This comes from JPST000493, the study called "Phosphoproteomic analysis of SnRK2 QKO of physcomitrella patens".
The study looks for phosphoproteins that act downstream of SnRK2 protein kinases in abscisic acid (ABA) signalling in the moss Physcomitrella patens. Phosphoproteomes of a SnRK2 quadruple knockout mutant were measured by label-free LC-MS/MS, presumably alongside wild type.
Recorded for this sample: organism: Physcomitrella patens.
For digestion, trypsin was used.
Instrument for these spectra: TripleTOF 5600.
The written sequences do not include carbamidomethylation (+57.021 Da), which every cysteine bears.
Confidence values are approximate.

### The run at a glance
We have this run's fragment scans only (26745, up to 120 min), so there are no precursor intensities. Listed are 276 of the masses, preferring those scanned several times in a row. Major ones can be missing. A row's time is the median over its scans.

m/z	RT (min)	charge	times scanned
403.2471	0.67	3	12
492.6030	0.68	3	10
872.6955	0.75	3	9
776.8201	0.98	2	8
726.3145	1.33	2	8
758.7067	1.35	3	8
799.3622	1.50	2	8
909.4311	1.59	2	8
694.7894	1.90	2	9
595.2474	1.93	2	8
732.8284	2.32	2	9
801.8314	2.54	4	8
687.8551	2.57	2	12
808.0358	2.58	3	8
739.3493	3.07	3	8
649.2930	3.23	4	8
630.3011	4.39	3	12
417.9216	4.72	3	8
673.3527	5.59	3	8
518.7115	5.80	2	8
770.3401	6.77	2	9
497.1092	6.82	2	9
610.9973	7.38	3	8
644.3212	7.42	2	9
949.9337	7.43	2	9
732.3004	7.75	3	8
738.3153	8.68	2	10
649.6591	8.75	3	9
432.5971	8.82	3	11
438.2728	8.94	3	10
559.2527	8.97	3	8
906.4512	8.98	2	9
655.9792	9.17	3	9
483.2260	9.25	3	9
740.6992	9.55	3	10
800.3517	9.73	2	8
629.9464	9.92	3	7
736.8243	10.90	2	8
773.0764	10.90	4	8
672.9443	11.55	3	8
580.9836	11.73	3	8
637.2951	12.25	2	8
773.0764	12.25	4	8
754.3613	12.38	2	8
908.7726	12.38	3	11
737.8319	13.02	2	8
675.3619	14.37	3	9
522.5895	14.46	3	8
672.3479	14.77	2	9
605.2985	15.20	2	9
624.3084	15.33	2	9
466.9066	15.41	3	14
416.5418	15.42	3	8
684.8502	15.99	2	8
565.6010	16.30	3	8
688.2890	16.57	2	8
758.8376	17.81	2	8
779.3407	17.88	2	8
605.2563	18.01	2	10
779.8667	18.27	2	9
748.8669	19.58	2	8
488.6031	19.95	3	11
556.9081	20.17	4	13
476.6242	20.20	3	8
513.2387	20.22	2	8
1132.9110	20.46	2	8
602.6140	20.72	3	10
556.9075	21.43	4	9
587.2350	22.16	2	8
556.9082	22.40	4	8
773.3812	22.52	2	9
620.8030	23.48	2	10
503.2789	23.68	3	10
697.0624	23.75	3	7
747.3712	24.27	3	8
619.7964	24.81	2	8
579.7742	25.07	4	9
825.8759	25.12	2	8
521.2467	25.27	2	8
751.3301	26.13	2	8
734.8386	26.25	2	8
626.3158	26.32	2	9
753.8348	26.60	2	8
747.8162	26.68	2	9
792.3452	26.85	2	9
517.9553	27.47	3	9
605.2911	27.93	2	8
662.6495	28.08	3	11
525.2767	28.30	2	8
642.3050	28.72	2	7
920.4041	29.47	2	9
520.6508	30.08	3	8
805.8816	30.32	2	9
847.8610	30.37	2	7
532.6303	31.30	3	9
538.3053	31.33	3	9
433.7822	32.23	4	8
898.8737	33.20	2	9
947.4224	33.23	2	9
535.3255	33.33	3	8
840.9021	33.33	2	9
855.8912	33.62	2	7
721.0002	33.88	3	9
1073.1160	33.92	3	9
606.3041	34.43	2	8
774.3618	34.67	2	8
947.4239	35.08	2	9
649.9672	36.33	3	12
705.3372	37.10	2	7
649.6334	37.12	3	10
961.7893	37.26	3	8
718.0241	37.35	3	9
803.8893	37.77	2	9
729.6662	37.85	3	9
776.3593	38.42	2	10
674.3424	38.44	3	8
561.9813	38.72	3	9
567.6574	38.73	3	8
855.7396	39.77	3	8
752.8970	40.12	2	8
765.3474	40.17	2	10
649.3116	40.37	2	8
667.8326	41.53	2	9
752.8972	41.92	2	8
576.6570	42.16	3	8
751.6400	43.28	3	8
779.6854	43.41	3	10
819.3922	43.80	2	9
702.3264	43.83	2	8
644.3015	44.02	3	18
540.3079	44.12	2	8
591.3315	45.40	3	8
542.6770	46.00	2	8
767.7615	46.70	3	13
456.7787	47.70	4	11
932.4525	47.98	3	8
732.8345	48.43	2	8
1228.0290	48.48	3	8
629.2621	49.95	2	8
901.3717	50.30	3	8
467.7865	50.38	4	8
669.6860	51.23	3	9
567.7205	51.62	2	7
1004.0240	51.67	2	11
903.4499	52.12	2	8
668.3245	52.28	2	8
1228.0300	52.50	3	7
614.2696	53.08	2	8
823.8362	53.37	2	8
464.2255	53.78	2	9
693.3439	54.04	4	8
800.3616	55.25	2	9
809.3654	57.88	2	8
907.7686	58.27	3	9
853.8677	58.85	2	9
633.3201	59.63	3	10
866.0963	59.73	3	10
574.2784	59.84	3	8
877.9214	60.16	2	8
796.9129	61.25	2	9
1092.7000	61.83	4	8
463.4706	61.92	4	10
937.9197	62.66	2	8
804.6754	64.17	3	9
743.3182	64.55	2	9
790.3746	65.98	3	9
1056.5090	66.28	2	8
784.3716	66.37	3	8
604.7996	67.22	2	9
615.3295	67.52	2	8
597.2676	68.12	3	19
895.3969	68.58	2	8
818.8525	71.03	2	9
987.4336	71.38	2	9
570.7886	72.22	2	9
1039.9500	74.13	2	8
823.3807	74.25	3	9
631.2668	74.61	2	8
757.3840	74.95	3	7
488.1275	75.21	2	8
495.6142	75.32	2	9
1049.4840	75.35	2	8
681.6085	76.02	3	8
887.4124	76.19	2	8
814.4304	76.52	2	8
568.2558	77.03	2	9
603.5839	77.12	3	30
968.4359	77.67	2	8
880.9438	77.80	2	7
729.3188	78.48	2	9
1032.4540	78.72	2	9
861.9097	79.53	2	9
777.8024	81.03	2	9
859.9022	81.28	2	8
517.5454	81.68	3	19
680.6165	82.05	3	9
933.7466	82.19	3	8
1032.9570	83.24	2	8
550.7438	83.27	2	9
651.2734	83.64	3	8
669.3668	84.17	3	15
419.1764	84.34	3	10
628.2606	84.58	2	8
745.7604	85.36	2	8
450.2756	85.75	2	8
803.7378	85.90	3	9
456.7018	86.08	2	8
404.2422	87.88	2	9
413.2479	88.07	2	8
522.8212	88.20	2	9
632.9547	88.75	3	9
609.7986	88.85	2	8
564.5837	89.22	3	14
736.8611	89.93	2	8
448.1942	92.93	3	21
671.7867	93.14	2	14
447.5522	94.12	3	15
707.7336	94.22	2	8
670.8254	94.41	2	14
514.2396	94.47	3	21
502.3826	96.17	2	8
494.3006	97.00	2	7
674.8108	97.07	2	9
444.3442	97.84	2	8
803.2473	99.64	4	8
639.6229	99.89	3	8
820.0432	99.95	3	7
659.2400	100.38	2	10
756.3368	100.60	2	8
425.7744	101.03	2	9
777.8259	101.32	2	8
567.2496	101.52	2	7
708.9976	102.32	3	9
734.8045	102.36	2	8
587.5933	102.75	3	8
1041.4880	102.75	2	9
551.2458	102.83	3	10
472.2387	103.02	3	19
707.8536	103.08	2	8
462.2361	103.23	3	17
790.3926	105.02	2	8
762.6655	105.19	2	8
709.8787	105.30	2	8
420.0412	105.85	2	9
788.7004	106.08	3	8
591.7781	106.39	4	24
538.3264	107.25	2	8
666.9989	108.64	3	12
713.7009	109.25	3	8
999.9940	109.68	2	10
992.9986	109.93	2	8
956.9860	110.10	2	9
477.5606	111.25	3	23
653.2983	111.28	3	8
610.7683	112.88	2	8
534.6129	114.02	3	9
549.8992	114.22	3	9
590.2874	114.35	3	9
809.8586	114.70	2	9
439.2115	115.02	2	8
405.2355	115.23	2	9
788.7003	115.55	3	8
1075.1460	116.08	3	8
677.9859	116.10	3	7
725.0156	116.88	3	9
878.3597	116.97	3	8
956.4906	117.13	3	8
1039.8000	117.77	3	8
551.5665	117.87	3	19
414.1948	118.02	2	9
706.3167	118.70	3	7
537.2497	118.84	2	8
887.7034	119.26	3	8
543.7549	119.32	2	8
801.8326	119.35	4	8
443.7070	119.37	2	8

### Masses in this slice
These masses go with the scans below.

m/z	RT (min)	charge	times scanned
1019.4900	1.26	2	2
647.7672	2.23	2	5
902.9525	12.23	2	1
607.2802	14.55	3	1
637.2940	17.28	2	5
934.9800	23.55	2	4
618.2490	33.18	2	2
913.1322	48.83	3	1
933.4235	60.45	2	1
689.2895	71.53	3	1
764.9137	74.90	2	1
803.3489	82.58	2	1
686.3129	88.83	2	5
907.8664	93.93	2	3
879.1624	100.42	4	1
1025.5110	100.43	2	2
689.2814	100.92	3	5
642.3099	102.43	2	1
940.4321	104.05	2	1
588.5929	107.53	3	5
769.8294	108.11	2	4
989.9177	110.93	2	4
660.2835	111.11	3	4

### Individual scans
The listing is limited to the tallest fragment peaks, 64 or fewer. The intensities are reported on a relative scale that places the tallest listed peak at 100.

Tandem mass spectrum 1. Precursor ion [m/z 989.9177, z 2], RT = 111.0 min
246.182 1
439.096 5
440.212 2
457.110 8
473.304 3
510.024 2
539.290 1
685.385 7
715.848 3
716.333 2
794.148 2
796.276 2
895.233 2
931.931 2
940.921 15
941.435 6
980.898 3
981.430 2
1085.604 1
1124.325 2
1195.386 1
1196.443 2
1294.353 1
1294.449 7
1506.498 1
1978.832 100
Putative IDs:
1. HS(+79.97)ESEEDTEAVPDAGVVK [low, 40%]
2. HSES(+79.97)EEDTEAVPDAGVVK [low, 40%]
3. HSESEEDT(+79.97)EAVPDAGVVK [very low, 10%]
Fragment assignments under the best match:
246.182 1 y_2
439.096 5 ?
440.212 2 internal-PDAGV
457.110 8 ?
473.304 3 y_5
510.024 2 ?
539.290 1 ?
685.385 7 y_7
715.848 3 ?
716.333 2 ?
794.148 2 ?
796.276 2 b_7-H3PO4
895.233 2 ?
931.931 2 ?
940.921 15 parent-H3PO4++
941.435 6 ?
980.898 3 parent-H2O++
981.430 2 ?
1085.604 1 y_11
1124.325 2 b_9
1195.386 1 b_10
1196.443 2 ?
1294.353 1 ?
1294.449 7 b_11
1506.498 1 b_13
1978.832 100 parent

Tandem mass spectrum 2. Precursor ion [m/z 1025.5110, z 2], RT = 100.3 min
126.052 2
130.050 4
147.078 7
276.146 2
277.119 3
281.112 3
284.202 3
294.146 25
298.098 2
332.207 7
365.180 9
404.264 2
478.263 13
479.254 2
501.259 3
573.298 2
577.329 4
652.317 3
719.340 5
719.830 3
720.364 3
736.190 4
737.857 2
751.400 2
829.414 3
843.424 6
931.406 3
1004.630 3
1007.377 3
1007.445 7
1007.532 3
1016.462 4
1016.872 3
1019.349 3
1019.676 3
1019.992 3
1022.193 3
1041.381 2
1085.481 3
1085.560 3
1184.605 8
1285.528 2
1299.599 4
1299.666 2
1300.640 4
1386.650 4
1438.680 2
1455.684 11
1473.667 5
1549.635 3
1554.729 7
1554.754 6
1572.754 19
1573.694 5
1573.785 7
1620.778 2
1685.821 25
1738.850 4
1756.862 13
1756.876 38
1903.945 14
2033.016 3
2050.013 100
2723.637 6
Putative IDs:
1. AVLLDGSYHEVDSSVLAFQ [very high, 99%]
Fragment assignments:
126.052 2 ?
130.050 4 y_1-NH3
147.078 7 y_1
276.146 2 ?
277.119 3 y_2-NH3
281.112 3 ?
284.202 3 b_3
294.146 25 y_2
298.098 2 ?
332.207 7 ?
365.180 9 y_3
404.264 2 ?
478.263 13 y_4
479.254 2 ?
501.259 3 ?
573.298 2 ?
577.329 4 y_5
652.317 3 ?
719.340 5 ?
719.830 3 ?
720.364 3 ?
736.190 4 ?
737.857 2 ?
751.400 2 y_7
829.414 3 ?
843.424 6 b_16++
931.406 3 ?
1004.630 3 ?
1007.377 3 ?
1007.445 7 ?
1007.532 3 ?
1016.462 4 ?
1016.872 3 ?
1019.349 3 ?
1019.676 3 ?
1019.992 3 ?
1022.193 3 ?
1041.381 2 ?
1085.481 3 ?
1085.560 3 ?
1184.605 8 b_11
1285.528 2 ?
1299.599 4 b_12
1299.666 2 ?
1300.640 4 ?
1386.650 4 b_13
1438.680 2 ?
1455.684 11 b_14-H2O
1473.667 5 b_14
1549.635 3 ?
1554.729 7 ?
1554.754 6 b_15-H2O
1572.754 19 b_15
1573.694 5 ?
1573.785 7 ?
1620.778 2 ?
1685.821 25 b_16
1738.850 4 b_17-H2O
1756.862 13 ?
1756.876 38 b_17
1903.945 14 b_18
2033.016 3 ?
2050.013 100 parent
2723.637 6 ?

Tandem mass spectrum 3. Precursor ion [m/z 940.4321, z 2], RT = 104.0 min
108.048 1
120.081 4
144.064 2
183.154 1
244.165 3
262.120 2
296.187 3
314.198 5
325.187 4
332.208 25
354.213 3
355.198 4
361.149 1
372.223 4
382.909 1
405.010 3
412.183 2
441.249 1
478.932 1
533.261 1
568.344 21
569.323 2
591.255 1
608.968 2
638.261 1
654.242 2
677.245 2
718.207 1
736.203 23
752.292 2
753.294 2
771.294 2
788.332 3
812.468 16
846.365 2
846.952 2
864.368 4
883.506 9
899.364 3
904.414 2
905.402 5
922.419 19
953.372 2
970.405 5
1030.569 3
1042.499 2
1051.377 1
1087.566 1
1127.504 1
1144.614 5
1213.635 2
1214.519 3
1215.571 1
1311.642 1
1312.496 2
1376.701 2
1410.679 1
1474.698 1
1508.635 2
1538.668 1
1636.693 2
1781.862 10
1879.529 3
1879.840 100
Putative IDs:
1. SGFNYS(+79.97)GGFAPFPVQPK [high, 90%]
Fragment assignments:
108.048 1 ?
120.081 4 imm(F)
144.064 2 ?
183.154 1 ?
244.165 3 y_2
262.120 2 internal-GGF
296.187 3 ?
314.198 5 ?
325.187 4 internal-PVQ
332.208 25 ?
354.213 3 y_3-H2O
355.198 4 y_3-NH3
361.149 1 ?
372.223 4 y_3
382.909 1 ?
405.010 3 ?
412.183 2 ?
441.249 1 internal-PFPV
478.932 1 ?
533.261 1 ?
568.344 21 y_5
569.323 2 ?
591.255 1 ?
608.968 2 ?
638.261 1 b_6-H3PO4
654.242 2 ?
677.245 2 ?
718.207 1 ?
736.203 23 ?
752.292 2 b_8-H3PO4
753.294 2 ?
771.294 2 ?
788.332 3 ?
812.468 16 y_7
846.365 2 ?
846.952 2 ?
864.368 4 ?
883.506 9 y_8
899.364 3 b_9-H3PO4
904.414 2 ?
905.402 5 ?
922.419 19 ?
953.372 2 ?
970.405 5 b_10-H3PO4
1030.569 3 y_9
1042.499 2 ?
1051.377 1 ?
1087.566 1 ?
1127.504 1 ?
1144.614 5 y_11
1213.635 2 y_12-H3PO4
1214.519 3 b_12-H3PO4
1215.571 1 ?
1311.642 1 ?
1312.496 2 b_12
1376.701 2 y_13-H3PO4
1410.679 1 ?
1474.698 1 y_13
1508.635 2 b_14
1538.668 1 ?
1636.693 2 b_15
1781.862 10 ?
1879.529 3 ?
1879.840 100 parent

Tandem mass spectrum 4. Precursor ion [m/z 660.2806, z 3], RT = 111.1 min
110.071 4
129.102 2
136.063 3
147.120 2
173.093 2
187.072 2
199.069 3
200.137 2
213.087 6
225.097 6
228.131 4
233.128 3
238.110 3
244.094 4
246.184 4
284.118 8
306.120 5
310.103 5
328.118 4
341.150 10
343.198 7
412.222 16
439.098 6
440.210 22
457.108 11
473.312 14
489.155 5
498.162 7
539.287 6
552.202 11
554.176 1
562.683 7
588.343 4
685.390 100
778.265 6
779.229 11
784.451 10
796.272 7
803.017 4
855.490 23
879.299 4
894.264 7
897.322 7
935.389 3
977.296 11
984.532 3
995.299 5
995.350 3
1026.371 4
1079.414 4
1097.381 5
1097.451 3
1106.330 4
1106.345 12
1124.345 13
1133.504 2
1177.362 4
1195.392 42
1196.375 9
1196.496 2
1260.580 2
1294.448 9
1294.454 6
Putative IDs:
1. HSES(+79.97)EEDTEAVPDAGVVK [high, 90%]
2. HS(+79.97)ESEEDTEAVPDAGVVK [very low, 10%]
Fragment assignments under the best match:
110.071 4 imm(H)
129.102 2 y_1-H2O
136.063 3 ?
147.120 2 ?
173.093 2 ?
187.072 2 internal-DA
199.069 3 ?
200.137 2 ?
213.087 6 internal-PD
225.097 6 b_2
228.131 4 ?
233.128 3 ?
238.110 3 ?
244.094 4 internal-DAG
246.184 4 y_2
284.118 8 ?
306.120 5 ?
310.103 5 ?
328.118 4 ?
341.150 10 internal-PDAG
343.198 7 y_7++
412.222 16 ?
439.098 6 ?
440.210 22 ?
457.108 11 ?
473.312 14 y_5
489.155 5 b_8-H2O++
498.162 7 b_8++
539.287 6 internal-PDAGVV
552.202 11 b_5-H3PO4
554.176 1 ?
562.683 7 b_9++
588.343 4 y_6
685.390 100 y_7
778.265 6 ?
779.229 11 b_6
784.451 10 y_8
796.272 7 b_7-H3PO4
803.017 4 ?
855.490 23 y_9
879.299 4 ?
894.264 7 b_7
897.322 7 b_8-H3PO4
935.389 3 ?
977.296 11 b_8-H2O
984.532 3 y_10
995.299 5 b_8
995.350 3 ?
1026.371 4 b_9-H3PO4
1079.414 4 ?
1097.381 5 b_10-H3PO4
1097.451 3 ?
1106.330 4 b_9-H2O
1106.345 12 ?
1124.345 13 b_9
1133.504 2 ?
1177.362 4 b_10-H2O
1195.392 42 b_10
1196.375 9 ?
1196.496 2 ?
1260.580 2 ?
1294.448 9 b_11
1294.454 6 ?

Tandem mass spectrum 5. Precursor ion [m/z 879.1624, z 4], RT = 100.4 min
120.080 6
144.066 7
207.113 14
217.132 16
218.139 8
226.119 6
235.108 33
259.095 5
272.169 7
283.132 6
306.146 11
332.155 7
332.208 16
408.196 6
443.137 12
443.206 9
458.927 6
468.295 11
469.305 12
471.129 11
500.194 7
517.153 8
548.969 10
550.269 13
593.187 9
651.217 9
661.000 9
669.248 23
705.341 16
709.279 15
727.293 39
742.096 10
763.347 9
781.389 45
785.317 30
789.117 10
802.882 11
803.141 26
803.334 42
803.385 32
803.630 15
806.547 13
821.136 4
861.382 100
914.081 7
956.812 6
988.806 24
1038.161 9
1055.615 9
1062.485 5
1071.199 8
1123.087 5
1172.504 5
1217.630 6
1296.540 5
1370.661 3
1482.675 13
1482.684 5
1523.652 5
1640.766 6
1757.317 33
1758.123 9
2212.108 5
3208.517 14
Putative IDs:
1. SFAPFPQGCYFSSAGLHSFAHPM(+15.99)S(+79.97)PLKPVPR [very low, 35%]
2. SFAPFPQGCY(+79.97)FSSAGLHSFAHPM(+15.99)SPLKPVPR [very low, 10%]
Fragment assignments under the best match:
120.080 6 imm(F)
144.066 7 ?
207.113 14 a_2
217.132 16 ?
218.139 8 ?
226.119 6 ?
235.108 33 b_2
259.095 5 ?
272.169 7 y_2
283.132 6 ?
306.146 11 b_3
332.155 7 ?
332.208 16 ?
408.196 6 ?
443.137 12 ?
443.206 9 ?
458.927 6 ?
468.295 11 y_4
469.305 12 ?
471.129 11 ?
500.194 7 ?
517.153 8 ?
548.969 10 ?
550.269 13 b_5
593.187 9 ?
651.217 9 ?
661.000 9 ?
669.248 23 ?
705.341 16 ?
709.279 15 ?
727.293 39 ?
742.096 10 ?
763.347 9 ?
781.389 45 ?
785.317 30 ?
789.117 10 ?
802.882 11 y_28++++
803.141 26 ?
803.334 42 ?
803.385 32 ?
803.630 15 ?
806.547 13 ?
821.136 4 ?
861.382 100 ?
914.081 7 ?
956.812 6 ?
988.806 24 y_26+++
1038.161 9 ?
1055.615 9 ?
1062.485 5 ?
1071.199 8 ?
1123.087 5 ?
1172.504 5 ?
1217.630 6 y_10
1296.540 5 ?
1370.661 3 ?
1482.675 13 ?
1482.684 5 y_26++
1523.652 5 b_27++
1640.766 6 ?
1757.317 33 parent++
1758.123 9 ?
2212.108 5 y_20
3208.517 14 y_28

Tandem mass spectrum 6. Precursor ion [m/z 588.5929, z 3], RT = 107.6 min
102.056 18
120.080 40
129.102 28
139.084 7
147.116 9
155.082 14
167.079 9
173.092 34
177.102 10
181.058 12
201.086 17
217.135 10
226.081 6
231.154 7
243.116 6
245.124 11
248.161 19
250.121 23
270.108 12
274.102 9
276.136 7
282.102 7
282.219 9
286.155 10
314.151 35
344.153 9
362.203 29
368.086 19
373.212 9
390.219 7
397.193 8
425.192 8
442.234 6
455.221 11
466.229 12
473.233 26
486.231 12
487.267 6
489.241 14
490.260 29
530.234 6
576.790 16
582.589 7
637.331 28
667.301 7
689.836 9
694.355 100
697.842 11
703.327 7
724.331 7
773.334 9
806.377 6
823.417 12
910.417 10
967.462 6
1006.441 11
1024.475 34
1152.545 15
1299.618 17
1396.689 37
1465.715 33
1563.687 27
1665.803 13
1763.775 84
Putative IDs:
1. AES(+79.97)PFKGGSEGFQNTK [very high, 99%]
Fragment assignments:
102.056 18 imm(E)
120.080 40 imm(F)
129.102 28 y_1-H2O
139.084 7 ?
147.116 9 ?
155.082 14 ?
167.079 9 ?
173.092 34 a_2
177.102 10 ?
181.058 12 ?
201.086 17 b_2
217.135 10 ?
226.081 6 ?
231.154 7 ?
243.116 6 ?
245.124 11 ?
248.161 19 y_2
250.121 23 ?
270.108 12 b_3-H3PO4
274.102 9 internal-GSE
276.136 7 internal-FQ
282.102 7 ?
282.219 9 ?
286.155 10 ?
314.151 35 ?
344.153 9 ?
362.203 29 y_3
368.086 19 b_3
373.212 9 ?
390.219 7 ?
397.193 8 ?
425.192 8 ?
442.234 6 ?
455.221 11 ?
466.229 12 ?
473.233 26 y_4-NH3
486.231 12 ?
487.267 6 internal-PFKGG
489.241 14 ?
490.260 29 y_4
530.234 6 ?
576.790 16 y_11++
582.589 7 parent-H2O+++
637.331 28 y_5
667.301 7 ?
689.836 9 y_13-H2O++
694.355 100 y_6
697.842 11 ?
703.327 7 ?
724.331 7 ?
773.334 9 y_14-H2O++
806.377 6 y_7-NH3
823.417 12 ?
910.417 10 y_8
967.462 6 y_9
1006.441 11 y_10-H2O
1024.475 34 y_10
1152.545 15 y_11
1299.618 17 y_12
1396.689 37 y_13
1465.715 33 y_14-H3PO4
1563.687 27 y_14
1665.803 13 ?
1763.775 84 parent

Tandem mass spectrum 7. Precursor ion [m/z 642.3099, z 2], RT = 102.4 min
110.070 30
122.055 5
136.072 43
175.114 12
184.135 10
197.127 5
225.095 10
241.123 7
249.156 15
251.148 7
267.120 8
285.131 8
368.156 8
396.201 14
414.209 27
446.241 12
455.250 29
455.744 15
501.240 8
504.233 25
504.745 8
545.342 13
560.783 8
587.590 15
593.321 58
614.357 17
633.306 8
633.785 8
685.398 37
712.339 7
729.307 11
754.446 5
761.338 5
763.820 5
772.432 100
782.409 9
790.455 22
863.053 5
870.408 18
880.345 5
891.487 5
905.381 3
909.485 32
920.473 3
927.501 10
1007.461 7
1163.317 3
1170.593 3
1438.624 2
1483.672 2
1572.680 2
Putative IDs:
1. YIHSAS(+79.97)ASVLR [high, 95%]
Fragment assignments:
110.070 30 imm(H)
122.055 5 ?
136.072 43 ?
175.114 12 ?
184.135 10 ?
197.127 5 ?
225.095 10 ?
241.123 7 ?
249.156 15 a_2
251.148 7 internal-IH
267.120 8 ?
285.131 8 ?
368.156 8 ?
396.201 14 b_3-H2O
414.209 27 b_3
446.241 12 ?
455.250 29 y_9-H3PO4++
455.744 15 ?
501.240 8 b_4
504.233 25 y_9++
504.745 8 ?
545.342 13 y_5
560.783 8 y_10++
587.590 15 ?
593.321 58 parent-H3PO4++
614.357 17 y_6-H3PO4
633.306 8 parent-H2O++
633.785 8 ?
685.398 37 y_7-H3PO4
712.339 7 y_6
729.307 11 ?
754.446 5 ?
761.338 5 ?
763.820 5 ?
772.432 100 y_8-H3PO4
782.409 9 ?
790.455 22 ?
863.053 5 ?
870.408 18 y_8
880.345 5 ?
891.487 5 ?
905.381 3 ?
909.485 32 y_9-H3PO4
920.473 3 ?
927.501 10 ?
1007.461 7 y_9
1163.317 3 ?
1170.593 3 ?
1438.624 2 ?
1483.672 2 ?
1572.680 2 ?

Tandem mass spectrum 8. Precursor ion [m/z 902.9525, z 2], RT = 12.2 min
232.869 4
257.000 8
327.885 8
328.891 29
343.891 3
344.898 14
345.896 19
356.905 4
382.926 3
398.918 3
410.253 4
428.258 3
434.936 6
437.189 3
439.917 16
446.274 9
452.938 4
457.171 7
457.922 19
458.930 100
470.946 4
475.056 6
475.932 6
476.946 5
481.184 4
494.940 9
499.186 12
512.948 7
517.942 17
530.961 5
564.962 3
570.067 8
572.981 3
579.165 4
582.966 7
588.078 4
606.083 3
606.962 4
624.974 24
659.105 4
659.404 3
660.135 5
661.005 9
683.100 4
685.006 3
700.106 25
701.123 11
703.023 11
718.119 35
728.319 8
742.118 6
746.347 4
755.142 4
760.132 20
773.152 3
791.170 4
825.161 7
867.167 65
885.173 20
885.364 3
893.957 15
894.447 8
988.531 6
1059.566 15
Putative IDs:
1. ELEM(+15.99)NIADDVTQLIGK [low, 60%]
Fragment assignments:
232.869 4 ?
257.000 8 ?
327.885 8 ?
328.891 29 ?
343.891 3 ?
344.898 14 ?
345.896 19 ?
356.905 4 ?
382.926 3 ?
398.918 3 ?
410.253 4 ?
428.258 3 y_8-H2O++
434.936 6 ?
437.189 3 ?
439.917 16 ?
446.274 9 ?
452.938 4 ?
457.171 7 ?
457.922 19 ?
458.930 100 ?
470.946 4 ?
475.056 6 ?
475.932 6 ?
476.946 5 ?
481.184 4 ?
494.940 9 ?
499.186 12 ?
512.948 7 ?
517.942 17 ?
530.961 5 ?
564.962 3 ?
570.067 8 ?
572.981 3 ?
579.165 4 ?
582.966 7 ?
588.078 4 ?
606.083 3 ?
606.962 4 ?
624.974 24 ?
659.105 4 ?
659.404 3 y_6
660.135 5 ?
661.005 9 ?
683.100 4 ?
685.006 3 ?
700.106 25 ?
701.123 11 ?
703.023 11 ?
718.119 35 ?
728.319 8 b_6-H2O
742.118 6 ?
746.347 4 b_6
755.142 4 ?
760.132 20 ?
773.152 3 ?
791.170 4 ?
825.161 7 ?
867.167 65 ?
885.173 20 ?
885.364 3 ?
893.957 15 parent-H2O++
894.447 8 parent-NH3++
988.531 6 y_9
1059.566 15 y_10

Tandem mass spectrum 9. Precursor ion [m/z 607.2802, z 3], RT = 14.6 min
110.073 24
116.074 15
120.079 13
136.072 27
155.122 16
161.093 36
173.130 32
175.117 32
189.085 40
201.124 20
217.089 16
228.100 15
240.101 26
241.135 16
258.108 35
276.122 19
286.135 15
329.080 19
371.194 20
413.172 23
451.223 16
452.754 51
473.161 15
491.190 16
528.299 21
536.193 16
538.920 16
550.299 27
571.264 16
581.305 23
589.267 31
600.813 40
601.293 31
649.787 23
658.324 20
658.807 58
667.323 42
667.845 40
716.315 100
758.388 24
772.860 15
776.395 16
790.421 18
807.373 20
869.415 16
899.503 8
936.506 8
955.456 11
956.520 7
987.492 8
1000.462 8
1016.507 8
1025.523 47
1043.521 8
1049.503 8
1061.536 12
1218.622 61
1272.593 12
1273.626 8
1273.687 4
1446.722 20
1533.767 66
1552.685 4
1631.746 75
Putative IDs:
1. TSSIDGTSS(+79.97)PTRVFER [low, 40%]
2. TSSIDGT(+79.97)SSPTRVFER [very low, 35%]
3. TSSIDGTS(+79.97)SPTRVFER [very low, 25%]
Fragment assignments under the best match:
110.073 24 ?
116.074 15 ?
120.079 13 imm(F)
136.072 27 ?
155.122 16 ?
161.093 36 a_2
173.130 32 internal-SI-CO
175.117 32 y_1
189.085 40 b_2
201.124 20 internal-SI
217.089 16 ?
228.100 15 ?
240.101 26 ?
241.135 16 ?
258.108 35 b_3-H2O
276.122 19 b_3
286.135 15 ?
329.080 19 ?
371.194 20 b_4-H2O
413.172 23 ?
451.223 16 y_3
452.754 51 y_7++
473.161 15 ?
491.190 16 ?
528.299 21 ?
536.193 16 ?
538.920 16 ?
550.299 27 y_4
571.264 16 y_9-NH3++
581.305 23 y_10-H3PO4++
589.267 31 ?
600.813 40 ?
601.293 31 ?
649.787 23 y_11-H2O++
658.324 20 ?
658.807 58 y_11++
667.323 42 y_12-H3PO4++
667.845 40 ?
716.315 100 y_12++
758.388 24 ?
772.860 15 y_13++
776.395 16 ?
790.421 18 y_6-NH3
807.373 20 y_14-H2O++
869.415 16 ?
899.503 8 ?
936.506 8 ?
955.456 11 ?
956.520 7 ?
987.492 8 ?
1000.462 8 ?
1016.507 8 ?
1025.523 47 ?
1043.521 8 ?
1049.503 8 ?
1061.536 12 ?
1218.622 61 y_11-H3PO4
1272.593 12 ?
1273.626 8 ?
1273.687 4 ?
1446.722 20 y_13-H3PO4
1533.767 66 y_14-H3PO4
1552.685 4 ?
1631.746 75 y_14

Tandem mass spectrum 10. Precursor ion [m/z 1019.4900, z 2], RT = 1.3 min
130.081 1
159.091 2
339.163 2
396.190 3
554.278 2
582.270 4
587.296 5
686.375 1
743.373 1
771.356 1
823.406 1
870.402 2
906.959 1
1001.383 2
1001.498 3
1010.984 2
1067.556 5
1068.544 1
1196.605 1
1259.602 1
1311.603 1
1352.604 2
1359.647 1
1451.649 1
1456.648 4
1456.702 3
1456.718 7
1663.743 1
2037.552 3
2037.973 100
Putative IDs:
1. (-17.03)-QNLGWPYEPFHVPDEVK [very high, 99%]
Fragment assignments:
130.081 1 ?
159.091 2 imm(W)
339.163 2 b_3
396.190 3 b_4
554.278 2 a_5
582.270 4 b_5
587.296 5 y_5
686.375 1 y_6
743.373 1 ?
771.356 1 ?
823.406 1 ?
870.402 2 ?
906.959 1 y_15++
1001.383 2 ?
1001.498 3 ?
1010.984 2 parent-NH3++
1067.556 5 y_9
1068.544 1 ?
1196.605 1 y_10
1259.602 1 ?
1311.603 1 ?
1352.604 2 b_11
1359.647 1 y_11
1451.649 1 b_12
1456.648 4 ?
1456.702 3 ?
1456.718 7 y_12
1663.743 1 b_14
2037.552 3 ?
2037.973 100 parent

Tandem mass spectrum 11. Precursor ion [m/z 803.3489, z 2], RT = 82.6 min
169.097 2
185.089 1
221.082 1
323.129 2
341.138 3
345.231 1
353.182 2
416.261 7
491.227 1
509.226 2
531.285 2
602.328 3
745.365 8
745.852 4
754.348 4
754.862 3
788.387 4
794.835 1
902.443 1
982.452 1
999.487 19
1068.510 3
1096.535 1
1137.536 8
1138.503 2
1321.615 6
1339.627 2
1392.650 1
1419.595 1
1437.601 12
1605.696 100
Putative IDs:
1. PAPSSS(+79.97)PNGEADAAVR [high, 90%]
2. PAPSS(+79.97)SPNGEADAAVR [very low, 10%]
Fragment assignments under the best match:
169.097 2 b_2
185.089 1 ?
221.082 1 ?
323.129 2 ?
341.138 3 ?
345.231 1 y_3
353.182 2 b_4
416.261 7 y_4
491.227 1 ?
509.226 2 ?
531.285 2 y_5
602.328 3 y_6
745.365 8 ?
745.852 4 ?
754.348 4 ?
754.862 3 ?
788.387 4 y_8
794.835 1 parent-NH3++
902.443 1 y_9
982.452 1 y_10-NH3
999.487 19 y_10
1068.510 3 y_11-H3PO4
1096.535 1 ?
1137.536 8 ?
1138.503 2 ?
1321.615 6 ?
1339.627 2 y_14-H3PO4
1392.650 1 ?
1419.595 1 y_14-H2O
1437.601 12 y_14
1605.696 100 parent

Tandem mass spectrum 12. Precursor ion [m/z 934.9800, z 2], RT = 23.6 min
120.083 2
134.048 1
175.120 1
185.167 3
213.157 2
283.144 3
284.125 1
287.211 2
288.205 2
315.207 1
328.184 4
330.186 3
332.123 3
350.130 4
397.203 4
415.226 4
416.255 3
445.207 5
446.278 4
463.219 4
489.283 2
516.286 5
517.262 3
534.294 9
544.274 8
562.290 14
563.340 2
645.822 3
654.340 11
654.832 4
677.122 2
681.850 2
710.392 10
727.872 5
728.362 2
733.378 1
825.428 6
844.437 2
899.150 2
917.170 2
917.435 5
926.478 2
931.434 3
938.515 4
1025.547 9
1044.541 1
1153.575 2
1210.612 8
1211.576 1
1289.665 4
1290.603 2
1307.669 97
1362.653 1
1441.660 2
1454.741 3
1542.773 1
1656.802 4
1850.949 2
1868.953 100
Putative IDs:
1. LVDSFPGQSIDFFGALR [very high, 99%]
Fragment assignments:
120.083 2 imm(F)
134.048 1 ?
175.120 1 y_1
185.167 3 a_2
213.157 2 b_2
283.144 3 ?
284.125 1 ?
287.211 2 ?
288.205 2 y_2
315.207 1 ?
328.184 4 b_3
330.186 3 ?
332.123 3 ?
350.130 4 ?
397.203 4 b_4-H2O
415.226 4 b_4
416.255 3 y_4
445.207 5 ?
446.278 4 ?
463.219 4 internal-SIDF
489.283 2 ?
516.286 5 ?
517.262 3 ?
534.294 9 a_5
544.274 8 b_5-H2O
562.290 14 b_5
563.340 2 y_5
645.822 3 y_12-NH3++
654.340 11 y_12++
654.832 4 ?
677.122 2 ?
681.850 2 ?
710.392 10 y_6
727.872 5 y_13++
728.362 2 ?
733.378 1 ?
825.428 6 y_7
844.437 2 b_8
899.150 2 ?
917.170 2 ?
917.435 5 ?
926.478 2 parent-NH3++
931.434 3 b_9
938.515 4 y_8
1025.547 9 y_9
1044.541 1 b_10
1153.575 2 ?
1210.612 8 y_11
1211.576 1 ?
1289.665 4 y_12-H2O
1290.603 2 ?
1307.669 97 y_12
1362.653 1 ?
1441.660 2 ?
1454.741 3 y_13
1542.773 1 ?
1656.802 4 y_15
1850.949 2 ?
1868.953 100 parent

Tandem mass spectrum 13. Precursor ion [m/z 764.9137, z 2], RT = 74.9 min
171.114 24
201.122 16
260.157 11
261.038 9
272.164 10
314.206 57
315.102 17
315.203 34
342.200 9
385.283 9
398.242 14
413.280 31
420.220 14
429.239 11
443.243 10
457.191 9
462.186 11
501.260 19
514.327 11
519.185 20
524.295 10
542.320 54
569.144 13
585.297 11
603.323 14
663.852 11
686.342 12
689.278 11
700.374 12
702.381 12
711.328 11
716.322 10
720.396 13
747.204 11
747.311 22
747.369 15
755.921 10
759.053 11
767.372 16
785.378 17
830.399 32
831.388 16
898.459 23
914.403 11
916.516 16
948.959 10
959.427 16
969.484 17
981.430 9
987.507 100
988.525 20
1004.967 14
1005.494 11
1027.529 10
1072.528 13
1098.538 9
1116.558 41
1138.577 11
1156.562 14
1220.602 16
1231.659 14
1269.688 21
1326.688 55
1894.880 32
Putative IDs:
1. SILVEPTSGNTGIGLA [very high, 99%]
Fragment assignments:
171.114 24 ?
201.122 16 b_2
260.157 11 y_3
261.038 9 ?
272.164 10 ?
314.206 57 b_3
315.102 17 ?
315.203 34 ?
342.200 9 internal-LVE
385.283 9 a_4
398.242 14 ?
413.280 31 b_4
420.220 14 ?
429.239 11 ?
443.243 10 ?
457.191 9 ?
462.186 11 ?
501.260 19 ?
514.327 11 a_5
519.185 20 ?
524.295 10 ?
542.320 54 b_5
569.144 13 ?
585.297 11 ?
603.323 14 ?
663.852 11 ?
686.342 12 ?
689.278 11 ?
700.374 12 ?
702.381 12 y_8
711.328 11 ?
716.322 10 ?
720.396 13 ?
747.204 11 ?
747.311 22 ?
747.369 15 ?
755.921 10 parent-H2O++
759.053 11 ?
767.372 16 ?
785.378 17 ?
830.399 32 ?
831.388 16 ?
898.459 23 ?
914.403 11 ?
916.516 16 ?
948.959 10 ?
959.427 16 ?
969.484 17 y_11-H2O
981.430 9 ?
987.507 100 y_11
988.525 20 ?
1004.967 14 ?
1005.494 11 ?
1027.529 10 ?
1072.528 13 ?
1098.538 9 y_12-H2O
1116.558 41 y_12
1138.577 11 b_12-H2O
1156.562 14 b_12
1220.602 16 ?
1231.659 14 ?
1269.688 21 b_13
1326.688 55 b_14
1894.880 32 ?

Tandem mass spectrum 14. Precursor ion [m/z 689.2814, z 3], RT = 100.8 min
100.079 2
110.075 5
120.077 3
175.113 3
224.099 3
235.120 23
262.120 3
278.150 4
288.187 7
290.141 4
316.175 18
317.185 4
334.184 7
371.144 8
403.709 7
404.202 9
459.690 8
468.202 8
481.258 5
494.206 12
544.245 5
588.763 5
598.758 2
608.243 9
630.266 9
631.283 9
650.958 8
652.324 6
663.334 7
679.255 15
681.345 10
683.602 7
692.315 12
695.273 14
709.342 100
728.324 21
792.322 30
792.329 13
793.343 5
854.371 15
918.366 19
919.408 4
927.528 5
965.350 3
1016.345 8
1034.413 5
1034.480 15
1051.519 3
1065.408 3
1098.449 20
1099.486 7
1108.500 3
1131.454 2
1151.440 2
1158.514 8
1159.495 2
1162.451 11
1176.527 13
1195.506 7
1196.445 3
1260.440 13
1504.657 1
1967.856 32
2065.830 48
Putative IDs:
1. HPVFNGGPPM(+15.99)GS(+79.97)PSNGM(+15.99)DR [very high, 99%]
Fragment assignments:
100.079 2 ?
110.075 5 ?
120.077 3 ?
175.113 3 ?
224.099 3 ?
235.120 23 b_2
262.120 3 internal-FN
278.150 4 ?
288.187 7 ?
290.141 4 y_2
316.175 18 b_3-H2O
317.185 4 ?
334.184 7 b_3
371.144 8 ?
403.709 7 b_8++
404.202 9 ?
459.690 8 y_9-H3PO4++
468.202 8 ?
481.258 5 b_4
494.206 12 y_4
544.245 5 y_5-CH4SO
588.763 5 b_12-H3PO4++
598.758 2 ?
608.243 9 y_5
630.266 9 y_12-H3PO4++
631.283 9 y_6-CH4SO
650.958 8 ?
652.324 6 b_6
663.334 7 ?
679.255 15 y_12++
681.345 10 a_7
683.602 7 parent-NH3+++
692.315 12 b_7-NH3
695.273 14 y_6
709.342 100 b_7
728.324 21 ?
792.322 30 ?
792.329 13 y_7
793.343 5 ?
854.371 15 ?
918.366 19 y_9-H3PO4
919.408 4 ?
927.528 5 ?
965.350 3 ?
1016.345 8 y_9
1034.413 5 ?
1034.480 15 ?
1051.519 3 ?
1065.408 3 y_10-H3PO4
1098.449 20 ?
1099.486 7 ?
1108.500 3 ?
1131.454 2 ?
1151.440 2 ?
1158.514 8 ?
1159.495 2 ?
1162.451 11 y_11-H3PO4
1176.527 13 b_12-H3PO4
1195.506 7 ?
1196.445 3 y_11-CH4SO
1260.440 13 y_11
1504.657 1 ?
1967.856 32 ?
2065.830 48 parent

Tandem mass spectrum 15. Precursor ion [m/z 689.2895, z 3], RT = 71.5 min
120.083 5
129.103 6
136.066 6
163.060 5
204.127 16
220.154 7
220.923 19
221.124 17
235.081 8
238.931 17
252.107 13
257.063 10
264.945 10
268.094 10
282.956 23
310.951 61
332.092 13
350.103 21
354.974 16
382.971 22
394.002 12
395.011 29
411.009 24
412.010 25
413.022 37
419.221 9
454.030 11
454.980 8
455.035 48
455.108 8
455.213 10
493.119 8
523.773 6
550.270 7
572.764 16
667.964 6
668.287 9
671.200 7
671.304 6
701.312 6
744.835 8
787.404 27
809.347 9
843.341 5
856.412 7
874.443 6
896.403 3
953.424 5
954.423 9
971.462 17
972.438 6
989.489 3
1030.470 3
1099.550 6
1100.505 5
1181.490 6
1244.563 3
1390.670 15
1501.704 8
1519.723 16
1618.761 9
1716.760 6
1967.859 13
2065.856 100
Putative IDs:
1. DSM(+15.99)VESGFKDS(+79.97)PRDSQGK [very high, 98%]
Fragment assignments:
120.083 5 imm(F)
129.103 6 y_1-H2O
136.066 6 ?
163.060 5 ?
204.127 16 ?
220.154 7 ?
220.923 19 ?
221.124 17 ?
235.081 8 ?
238.931 17 ?
252.107 13 ?
257.063 10 ?
264.945 10 ?
268.094 10 ?
282.956 23 ?
310.951 61 ?
332.092 13 b_3-H2O
350.103 21 b_3
354.974 16 ?
382.971 22 ?
394.002 12 ?
395.011 29 ?
411.009 24 ?
412.010 25 ?
413.022 37 ?
419.221 9 y_4
454.030 11 ?
454.980 8 ?
455.035 48 ?
455.108 8 ?
455.213 10 ?
493.119 8 ?
523.773 6 ?
550.270 7 y_10-H3PO4++
572.764 16 ?
667.964 6 ?
668.287 9 ?
671.200 7 ?
671.304 6 ?
701.312 6 y_12++
744.835 8 y_13++
787.404 27 y_7
809.347 9 y_14++
843.341 5 ?
856.412 7 y_8-H3PO4
874.443 6 ?
896.403 3 ?
953.424 5 ?
954.423 9 ?
971.462 17 y_9-H3PO4
972.438 6 ?
989.489 3 ?
1030.470 3 ?
1099.550 6 y_10-H3PO4
1100.505 5 ?
1181.490 6 b_11-H3PO4
1244.563 3 ?
1390.670 15 y_13-H3PO4
1501.704 8 ?
1519.723 16 y_14-H3PO4
1618.761 9 y_15-H3PO4
1716.760 6 y_15
1967.859 13 ?
2065.856 100 parent

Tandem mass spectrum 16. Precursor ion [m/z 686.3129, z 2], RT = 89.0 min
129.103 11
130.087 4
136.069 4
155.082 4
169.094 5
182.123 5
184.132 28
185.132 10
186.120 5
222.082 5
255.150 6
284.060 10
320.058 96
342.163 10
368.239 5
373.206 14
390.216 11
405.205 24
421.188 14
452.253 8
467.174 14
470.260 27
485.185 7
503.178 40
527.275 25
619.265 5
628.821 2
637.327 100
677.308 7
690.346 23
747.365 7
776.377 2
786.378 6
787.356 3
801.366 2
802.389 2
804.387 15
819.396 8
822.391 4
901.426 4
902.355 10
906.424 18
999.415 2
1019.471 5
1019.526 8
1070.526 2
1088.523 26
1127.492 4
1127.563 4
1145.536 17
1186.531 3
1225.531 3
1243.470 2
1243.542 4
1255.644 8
Putative IDs:
1. KGS(+79.97)ISEYGPPEK [high, 95%]
Fragment assignments:
129.103 11 y_1-H2O
130.087 4 y_1-NH3
136.069 4 ?
155.082 4 internal-GP
169.094 5 ?
182.123 5 ?
184.132 28 ?
185.132 10 ?
186.120 5 b_2
222.082 5 ?
255.150 6 b_3-H3PO4
284.060 10 ?
320.058 96 ?
342.163 10 ?
368.239 5 ?
373.206 14 y_3
390.216 11 ?
405.205 24 ?
421.188 14 ?
452.253 8 y_4-H2O
467.174 14 ?
470.260 27 y_4
485.185 7 ?
503.178 40 ?
527.275 25 y_5
619.265 5 ?
628.821 2 ?
637.327 100 parent-H3PO4++
677.308 7 parent-H2O++
690.346 23 y_6
747.365 7 b_7-H3PO4
776.377 2 ?
786.378 6 ?
787.356 3 ?
801.366 2 y_7-H2O
802.389 2 ?
804.387 15 b_8-H3PO4
819.396 8 y_7
822.391 4 ?
901.426 4 b_9-H3PO4
902.355 10 b_8
906.424 18 y_8
999.415 2 b_9
1019.471 5 ?
1019.526 8 ?
1070.526 2 ?
1088.523 26 y_10-H3PO4
1127.492 4 ?
1127.563 4 ?
1145.536 17 y_11-H3PO4
1186.531 3 ?
1225.531 3 b_11
1243.470 2 ?
1243.542 4 y_11
1255.644 8 ?

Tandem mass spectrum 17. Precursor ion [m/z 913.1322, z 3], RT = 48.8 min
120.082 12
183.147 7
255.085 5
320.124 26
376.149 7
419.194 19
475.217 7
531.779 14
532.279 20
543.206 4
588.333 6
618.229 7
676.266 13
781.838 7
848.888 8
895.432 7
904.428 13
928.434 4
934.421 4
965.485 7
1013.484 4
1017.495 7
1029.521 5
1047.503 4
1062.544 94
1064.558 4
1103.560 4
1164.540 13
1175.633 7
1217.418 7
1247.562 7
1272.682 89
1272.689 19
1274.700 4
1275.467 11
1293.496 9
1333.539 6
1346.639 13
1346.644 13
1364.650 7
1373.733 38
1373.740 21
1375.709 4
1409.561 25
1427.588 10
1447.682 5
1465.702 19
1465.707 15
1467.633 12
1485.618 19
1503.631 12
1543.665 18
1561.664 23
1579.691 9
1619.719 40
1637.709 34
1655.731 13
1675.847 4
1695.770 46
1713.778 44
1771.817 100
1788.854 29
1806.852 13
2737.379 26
Putative IDs:
1. DGFVLDSSTLETVTPIPYDVVNDLK [high, 90%]
Fragment assignments:
120.082 12 imm(F)
183.147 7 ?
255.085 5 ?
320.124 26 b_3
376.149 7 internal-PYD
419.194 19 b_4
475.217 7 internal-PYDV
531.779 14 y_9++
532.279 20 b_5
543.206 4 ?
588.333 6 y_5
618.229 7 ?
676.266 13 ?
781.838 7 ?
848.888 8 ?
895.432 7 ?
904.428 13 ?
928.434 4 ?
934.421 4 ?
965.485 7 y_8
1013.484 4 ?
1017.495 7 b_10-H2O
1029.521 5 ?
1047.503 4 ?
1062.544 94 y_9
1064.558 4 ?
1103.560 4 y_20++
1164.540 13 b_11
1175.633 7 y_10
1217.418 7 ?
1247.562 7 b_12-H2O
1272.682 89 y_11
1272.689 19 ?
1274.700 4 ?
1275.467 11 ?
1293.496 9 ?
1333.539 6 ?
1346.639 13 ?
1346.644 13 b_13-H2O
1364.650 7 b_13
1373.733 38 y_12
1373.740 21 ?
1375.709 4 ?
1409.561 25 ?
1427.588 10 ?
1447.682 5 b_14-H2O
1465.702 19 ?
1465.707 15 b_14
1467.633 12 ?
1485.618 19 ?
1503.631 12 ?
1543.665 18 ?
1561.664 23 ?
1579.691 9 ?
1619.719 40 ?
1637.709 34 ?
1655.731 13 ?
1675.847 4 b_16
1695.770 46 ?
1713.778 44 ?
1771.817 100 ?
1788.854 29 ?
1806.852 13 ?
2737.379 26 parent

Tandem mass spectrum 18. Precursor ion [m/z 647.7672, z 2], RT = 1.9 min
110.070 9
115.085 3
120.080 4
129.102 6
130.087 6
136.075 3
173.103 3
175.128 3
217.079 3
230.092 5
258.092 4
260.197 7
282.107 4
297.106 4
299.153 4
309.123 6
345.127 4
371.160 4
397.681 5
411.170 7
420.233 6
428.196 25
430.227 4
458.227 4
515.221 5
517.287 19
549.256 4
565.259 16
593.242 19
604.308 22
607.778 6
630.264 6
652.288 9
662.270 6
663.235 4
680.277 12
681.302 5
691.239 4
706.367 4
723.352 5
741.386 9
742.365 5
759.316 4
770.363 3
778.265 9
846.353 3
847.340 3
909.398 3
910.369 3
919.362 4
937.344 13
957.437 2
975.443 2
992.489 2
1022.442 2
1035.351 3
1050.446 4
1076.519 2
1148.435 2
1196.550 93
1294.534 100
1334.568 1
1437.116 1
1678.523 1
Putative IDs:
1. (-17.03)-QQS(+79.97)FHSPCIK [very high, 99%]
Fragment assignments:
110.070 9 ?
115.085 3 ?
120.080 4 imm(F)
129.102 6 ?
130.087 6 y_1-NH3
136.075 3 ?
173.103 3 ?
175.128 3 ?
217.079 3 ?
230.092 5 ?
258.092 4 ?
260.197 7 y_2
282.107 4 ?
297.106 4 ?
299.153 4 ?
309.123 6 b_3-H3PO4
345.127 4 internal-SPC
371.160 4 ?
397.681 5 ?
411.170 7 ?
420.233 6 y_3
428.196 25 ?
430.227 4 ?
458.227 4 ?
515.221 5 ?
517.287 19 y_4
549.256 4 ?
565.259 16 ?
593.242 19 ?
604.308 22 ?
607.778 6 ?
630.264 6 ?
652.288 9 ?
662.270 6 ?
663.235 4 a_5
680.277 12 ?
681.302 5 ?
691.239 4 b_5
706.367 4 ?
723.352 5 ?
741.386 9 y_6
742.365 5 ?
759.316 4 ?
770.363 3 ?
778.265 9 b_6
846.353 3 ?
847.340 3 ?
909.398 3 ?
910.369 3 ?
919.362 4 ?
937.344 13 ?
957.437 2 ?
975.443 2 ?
992.489 2 ?
1022.442 2 ?
1035.351 3 b_8
1050.446 4 ?
1076.519 2 ?
1148.435 2 b_9
1196.550 93 ?
1294.534 100 ?
1334.568 1 ?
1437.116 1 ?
1678.523 1 ?

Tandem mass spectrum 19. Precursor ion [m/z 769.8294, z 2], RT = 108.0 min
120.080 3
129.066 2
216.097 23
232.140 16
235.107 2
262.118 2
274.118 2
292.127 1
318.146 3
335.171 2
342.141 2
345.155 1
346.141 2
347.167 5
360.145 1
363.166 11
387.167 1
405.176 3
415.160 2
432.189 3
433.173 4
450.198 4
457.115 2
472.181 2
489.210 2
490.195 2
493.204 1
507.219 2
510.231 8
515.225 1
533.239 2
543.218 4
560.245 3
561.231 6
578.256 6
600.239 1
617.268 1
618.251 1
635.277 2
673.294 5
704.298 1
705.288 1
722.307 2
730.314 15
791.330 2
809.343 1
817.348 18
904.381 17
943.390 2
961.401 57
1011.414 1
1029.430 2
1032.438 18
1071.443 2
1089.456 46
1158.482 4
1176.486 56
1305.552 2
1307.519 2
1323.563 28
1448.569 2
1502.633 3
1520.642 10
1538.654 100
Putative IDs:
1. TNFSGAGSSGYYDGR [very high, 99%]
Fragment assignments:
120.080 3 imm(F)
129.066 2 internal-GA
216.097 23 b_2
232.140 16 y_2
235.107 2 internal-FS
262.118 2 internal-NF
274.118 2 internal-FSG-H2O
292.127 1 internal-FSG
318.146 3 ?
335.171 2 a_3
342.141 2 ?
345.155 1 b_3-H2O
346.141 2 b_3-NH3
347.167 5 y_3
360.145 1 ?
363.166 11 b_3
387.167 1 ?
405.176 3 ?
415.160 2 ?
432.189 3 b_4-H2O
433.173 4 b_4-NH3
450.198 4 b_4
457.115 2 ?
472.181 2 ?
489.210 2 b_5-H2O
490.195 2 b_5-NH3
493.204 1 y_4-NH3
507.219 2 b_5
510.231 8 y_4
515.225 1 ?
533.239 2 ?
543.218 4 ?
560.245 3 b_6-H2O
561.231 6 b_6-NH3
578.256 6 b_6
600.239 1 ?
617.268 1 b_7-H2O
618.251 1 b_7-NH3
635.277 2 b_7
673.294 5 y_5
704.298 1 b_8-H2O
705.288 1 b_8-NH3
722.307 2 b_8
730.314 15 y_6
791.330 2 b_9-H2O
809.343 1 b_9
817.348 18 y_7
904.381 17 y_8
943.390 2 y_9-H2O
961.401 57 y_9
1011.414 1 b_11-H2O
1029.430 2 b_11
1032.438 18 y_10
1071.443 2 y_11-H2O
1089.456 46 y_11
1158.482 4 y_12-H2O
1176.486 56 y_12
1305.552 2 y_13-H2O
1307.519 2 b_13
1323.563 28 y_13
1448.569 2 ?
1502.633 3 ?
1520.642 10 ?
1538.654 100 parent

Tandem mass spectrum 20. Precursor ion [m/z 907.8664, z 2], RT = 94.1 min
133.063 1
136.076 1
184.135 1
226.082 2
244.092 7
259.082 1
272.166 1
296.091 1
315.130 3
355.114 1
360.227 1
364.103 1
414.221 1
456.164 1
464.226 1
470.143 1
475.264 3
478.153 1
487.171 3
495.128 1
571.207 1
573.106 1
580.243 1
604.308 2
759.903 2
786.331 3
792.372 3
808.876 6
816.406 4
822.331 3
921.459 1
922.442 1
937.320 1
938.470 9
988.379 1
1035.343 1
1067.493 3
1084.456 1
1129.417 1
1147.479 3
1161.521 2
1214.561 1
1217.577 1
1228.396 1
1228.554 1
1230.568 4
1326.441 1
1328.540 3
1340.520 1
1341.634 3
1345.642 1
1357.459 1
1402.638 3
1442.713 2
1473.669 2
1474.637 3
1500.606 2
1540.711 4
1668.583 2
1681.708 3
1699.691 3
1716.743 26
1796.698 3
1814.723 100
Putative IDs:
1. DQAGDYEGSS(+79.97)HLDNVK [low, 50%]
2. DQAGDYEGS(+79.97)SHLDNVK [low, 45%]
Fragment assignments under the best match:
133.063 1 ?
136.076 1 imm(Y)
184.135 1 ?
226.082 2 b_2-H2O
244.092 7 b_2
259.082 1 ?
272.166 1 ?
296.091 1 ?
315.130 3 b_3
355.114 1 ?
360.227 1 y_3
364.103 1 ?
414.221 1 ?
456.164 1 ?
464.226 1 ?
470.143 1 b_5-NH3
475.264 3 ?
478.153 1 ?
487.171 3 b_5
495.128 1 ?
571.207 1 ?
573.106 1 ?
580.243 1 ?
604.308 2 ?
759.903 2 ?
786.331 3 y_14++
792.372 3 ?
808.876 6 ?
816.406 4 ?
822.331 3 ?
921.459 1 ?
922.442 1 ?
937.320 1 ?
938.470 9 y_9-H3PO4
988.379 1 ?
1035.343 1 ?
1067.493 3 y_10-H3PO4
1084.456 1 ?
1129.417 1 b_11-H3PO4
1147.479 3 y_10-H2O
1161.521 2 ?
1214.561 1 ?
1217.577 1 ?
1228.396 1 ?
1228.554 1 ?
1230.568 4 y_11-H3PO4
1326.441 1 ?
1328.540 3 y_11
1340.520 1 ?
1341.634 3 ?
1345.642 1 ?
1357.459 1 ?
1402.638 3 y_13-H3PO4
1442.713 2 ?
1473.669 2 y_14-H3PO4
1474.637 3 ?
1500.606 2 y_13
1540.711 4 ?
1668.583 2 ?
1681.708 3 y_15-H2O
1699.691 3 y_15
1716.743 26 ?
1796.698 3 ?
1814.723 100 parent

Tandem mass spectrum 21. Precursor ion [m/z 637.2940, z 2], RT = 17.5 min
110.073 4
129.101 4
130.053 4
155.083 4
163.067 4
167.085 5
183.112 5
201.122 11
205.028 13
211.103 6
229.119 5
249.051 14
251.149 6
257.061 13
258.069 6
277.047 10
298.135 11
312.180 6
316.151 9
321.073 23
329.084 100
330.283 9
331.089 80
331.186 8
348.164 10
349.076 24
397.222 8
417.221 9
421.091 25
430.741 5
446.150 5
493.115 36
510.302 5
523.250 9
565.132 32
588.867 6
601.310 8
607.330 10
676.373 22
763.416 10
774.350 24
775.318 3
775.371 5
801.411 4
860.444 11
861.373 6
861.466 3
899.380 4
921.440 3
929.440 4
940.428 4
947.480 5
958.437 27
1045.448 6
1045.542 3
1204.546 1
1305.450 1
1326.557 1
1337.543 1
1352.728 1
Putative IDs:
1. EVSPSPS(+79.97)LHIQ [very high, 98%]
Fragment assignments:
110.073 4 imm(H)
129.101 4 ?
130.053 4 ?
155.083 4 ?
163.067 4 ?
167.085 5 ?
183.112 5 ?
201.122 11 a_2
205.028 13 ?
211.103 6 ?
229.119 5 b_2
249.051 14 ?
251.149 6 ?
257.061 13 ?
258.069 6 ?
277.047 10 ?
298.135 11 b_3-H2O
312.180 6 ?
316.151 9 b_3
321.073 23 ?
329.084 100 ?
330.283 9 ?
331.089 80 ?
331.186 8 ?
348.164 10 ?
349.076 24 ?
397.222 8 y_3
417.221 9 ?
421.091 25 ?
430.741 5 y_8-H3PO4++
446.150 5 ?
493.115 36 ?
510.302 5 y_4
523.250 9 y_9++
565.132 32 ?
588.867 6 ?
601.310 8 ?
607.330 10 ?
676.373 22 y_6-H3PO4
763.416 10 y_7-H3PO4
774.350 24 y_6
775.318 3 ?
775.371 5 ?
801.411 4 ?
860.444 11 ?
861.373 6 y_7
861.466 3 ?
899.380 4 ?
921.440 3 ?
929.440 4 ?
940.428 4 y_8-H2O
947.480 5 y_9-H3PO4
958.437 27 y_8
1045.448 6 ?
1045.542 3 ?
1204.546 1 ?
1305.450 1 ?
1326.557 1 ?
1337.543 1 ?
1352.728 1 ?

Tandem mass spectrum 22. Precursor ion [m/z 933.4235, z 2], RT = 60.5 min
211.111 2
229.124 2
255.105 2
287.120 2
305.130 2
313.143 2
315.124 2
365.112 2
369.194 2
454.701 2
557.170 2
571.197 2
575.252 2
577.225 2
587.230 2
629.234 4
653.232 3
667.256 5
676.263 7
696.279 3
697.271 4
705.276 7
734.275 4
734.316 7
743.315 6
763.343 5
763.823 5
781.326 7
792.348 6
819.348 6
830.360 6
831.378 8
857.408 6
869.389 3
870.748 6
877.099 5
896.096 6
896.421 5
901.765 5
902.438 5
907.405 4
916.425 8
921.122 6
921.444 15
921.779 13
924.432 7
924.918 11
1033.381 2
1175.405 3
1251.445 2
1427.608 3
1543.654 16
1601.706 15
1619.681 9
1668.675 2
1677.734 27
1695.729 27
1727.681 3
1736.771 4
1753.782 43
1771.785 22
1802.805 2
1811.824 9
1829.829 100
Putative IDs: none found

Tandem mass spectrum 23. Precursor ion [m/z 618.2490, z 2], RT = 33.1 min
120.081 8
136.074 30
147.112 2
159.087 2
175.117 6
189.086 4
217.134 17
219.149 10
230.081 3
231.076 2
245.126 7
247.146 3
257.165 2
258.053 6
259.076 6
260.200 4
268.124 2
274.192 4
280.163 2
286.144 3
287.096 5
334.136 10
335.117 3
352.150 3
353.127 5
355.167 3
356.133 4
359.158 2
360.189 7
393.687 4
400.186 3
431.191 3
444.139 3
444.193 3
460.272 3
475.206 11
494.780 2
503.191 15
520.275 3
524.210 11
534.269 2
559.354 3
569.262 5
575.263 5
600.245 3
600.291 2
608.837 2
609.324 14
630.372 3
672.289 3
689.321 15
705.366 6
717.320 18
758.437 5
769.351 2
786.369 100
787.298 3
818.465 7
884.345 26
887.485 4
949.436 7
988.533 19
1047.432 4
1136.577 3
Putative IDs:
1. TSYPS(+79.97)CWVR [very high, 99%]
Fragment assignments:
120.081 8 ?
136.074 30 imm(Y)
147.112 2 ?
159.087 2 ?
175.117 6 y_1
189.086 4 b_2
217.134 17 ?
219.149 10 ?
230.081 3 ?
231.076 2 ?
245.126 7 ?
247.146 3 ?
257.165 2 y_2-NH3
258.053 6 ?
259.076 6 ?
260.200 4 ?
268.124 2 ?
274.192 4 y_2
280.163 2 ?
286.144 3 ?
287.096 5 ?
334.136 10 b_3-H2O
335.117 3 ?
352.150 3 b_3
353.127 5 ?
355.167 3 ?
356.133 4 ?
359.158 2 ?
360.189 7 ?
393.687 4 y_6-H3PO4++
400.186 3 ?
431.191 3 b_4-H2O
444.139 3 ?
444.193 3 ?
460.272 3 y_3
475.206 11 ?
494.780 2 ?
503.191 15 ?
520.275 3 ?
524.210 11 y_7++
534.269 2 ?
559.354 3 ?
569.262 5 parent-H3PO4++
575.263 5 ?
600.245 3 ?
600.291 2 ?
608.837 2 ?
609.324 14 ?
630.372 3 ?
672.289 3 ?
689.321 15 y_5-H3PO4
705.366 6 ?
717.320 18 ?
758.437 5 ?
769.351 2 ?
786.369 100 y_6-H3PO4
787.298 3 y_5
818.465 7 ?
884.345 26 y_6
887.485 4 ?
949.436 7 y_7-H3PO4
988.533 19 ?
1047.432 4 y_7
1136.577 3 ?

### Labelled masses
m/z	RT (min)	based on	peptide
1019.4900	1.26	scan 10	(-17.03)-QNLGWPYEPFHVPDEVK
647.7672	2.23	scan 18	(-17.03)-QQS(+79.97)FHSPCIK
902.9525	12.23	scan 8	ELEM(+15.99)NIADDVTQLIGK (uncertain)
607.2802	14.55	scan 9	TSSIDGTSS(+79.97)PTRVFER (site uncertain)
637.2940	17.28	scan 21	EVSPSPS(+79.97)LHIQ
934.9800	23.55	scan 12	LVDSFPGQSIDFFGALR
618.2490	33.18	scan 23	TSYPS(+79.97)CWVR
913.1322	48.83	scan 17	DGFVLDSSTLETVTPIPYDVVNDLK
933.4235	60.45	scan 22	unknown
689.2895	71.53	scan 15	DSM(+15.99)VESGFKDS(+79.97)PRDSQGK
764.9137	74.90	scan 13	SILVEPTSGNTGIGLA
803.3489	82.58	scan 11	PAPSSS(+79.97)PNGEADAAVR (site uncertain)
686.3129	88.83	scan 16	KGS(+79.97)ISEYGPPEK
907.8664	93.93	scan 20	DQAGDYEGSS(+79.97)HLDNVK (site uncertain)
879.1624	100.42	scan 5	SFAPFPQGCYFSSAGLHSFAHPM(+15.99)S(+79.97)PLKPVPR (only a guess)
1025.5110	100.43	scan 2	AVLLDGSYHEVDSSVLAFQ
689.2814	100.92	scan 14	HPVFNGGPPM(+15.99)GS(+79.97)PSNGM(+15.99)DR
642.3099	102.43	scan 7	YIHSAS(+79.97)ASVLR
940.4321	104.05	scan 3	SGFNYS(+79.97)GGFAPFPVQPK
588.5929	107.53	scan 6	AES(+79.97)PFKGGSEGFQNTK
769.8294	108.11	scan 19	TNFSGAGSSGYYDGR
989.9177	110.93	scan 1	HS(+79.97)ESEEDTEAVPDAGVVK (site uncertain)
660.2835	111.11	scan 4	HSES(+79.97)EEDTEAVPDAGVVK (site uncertain)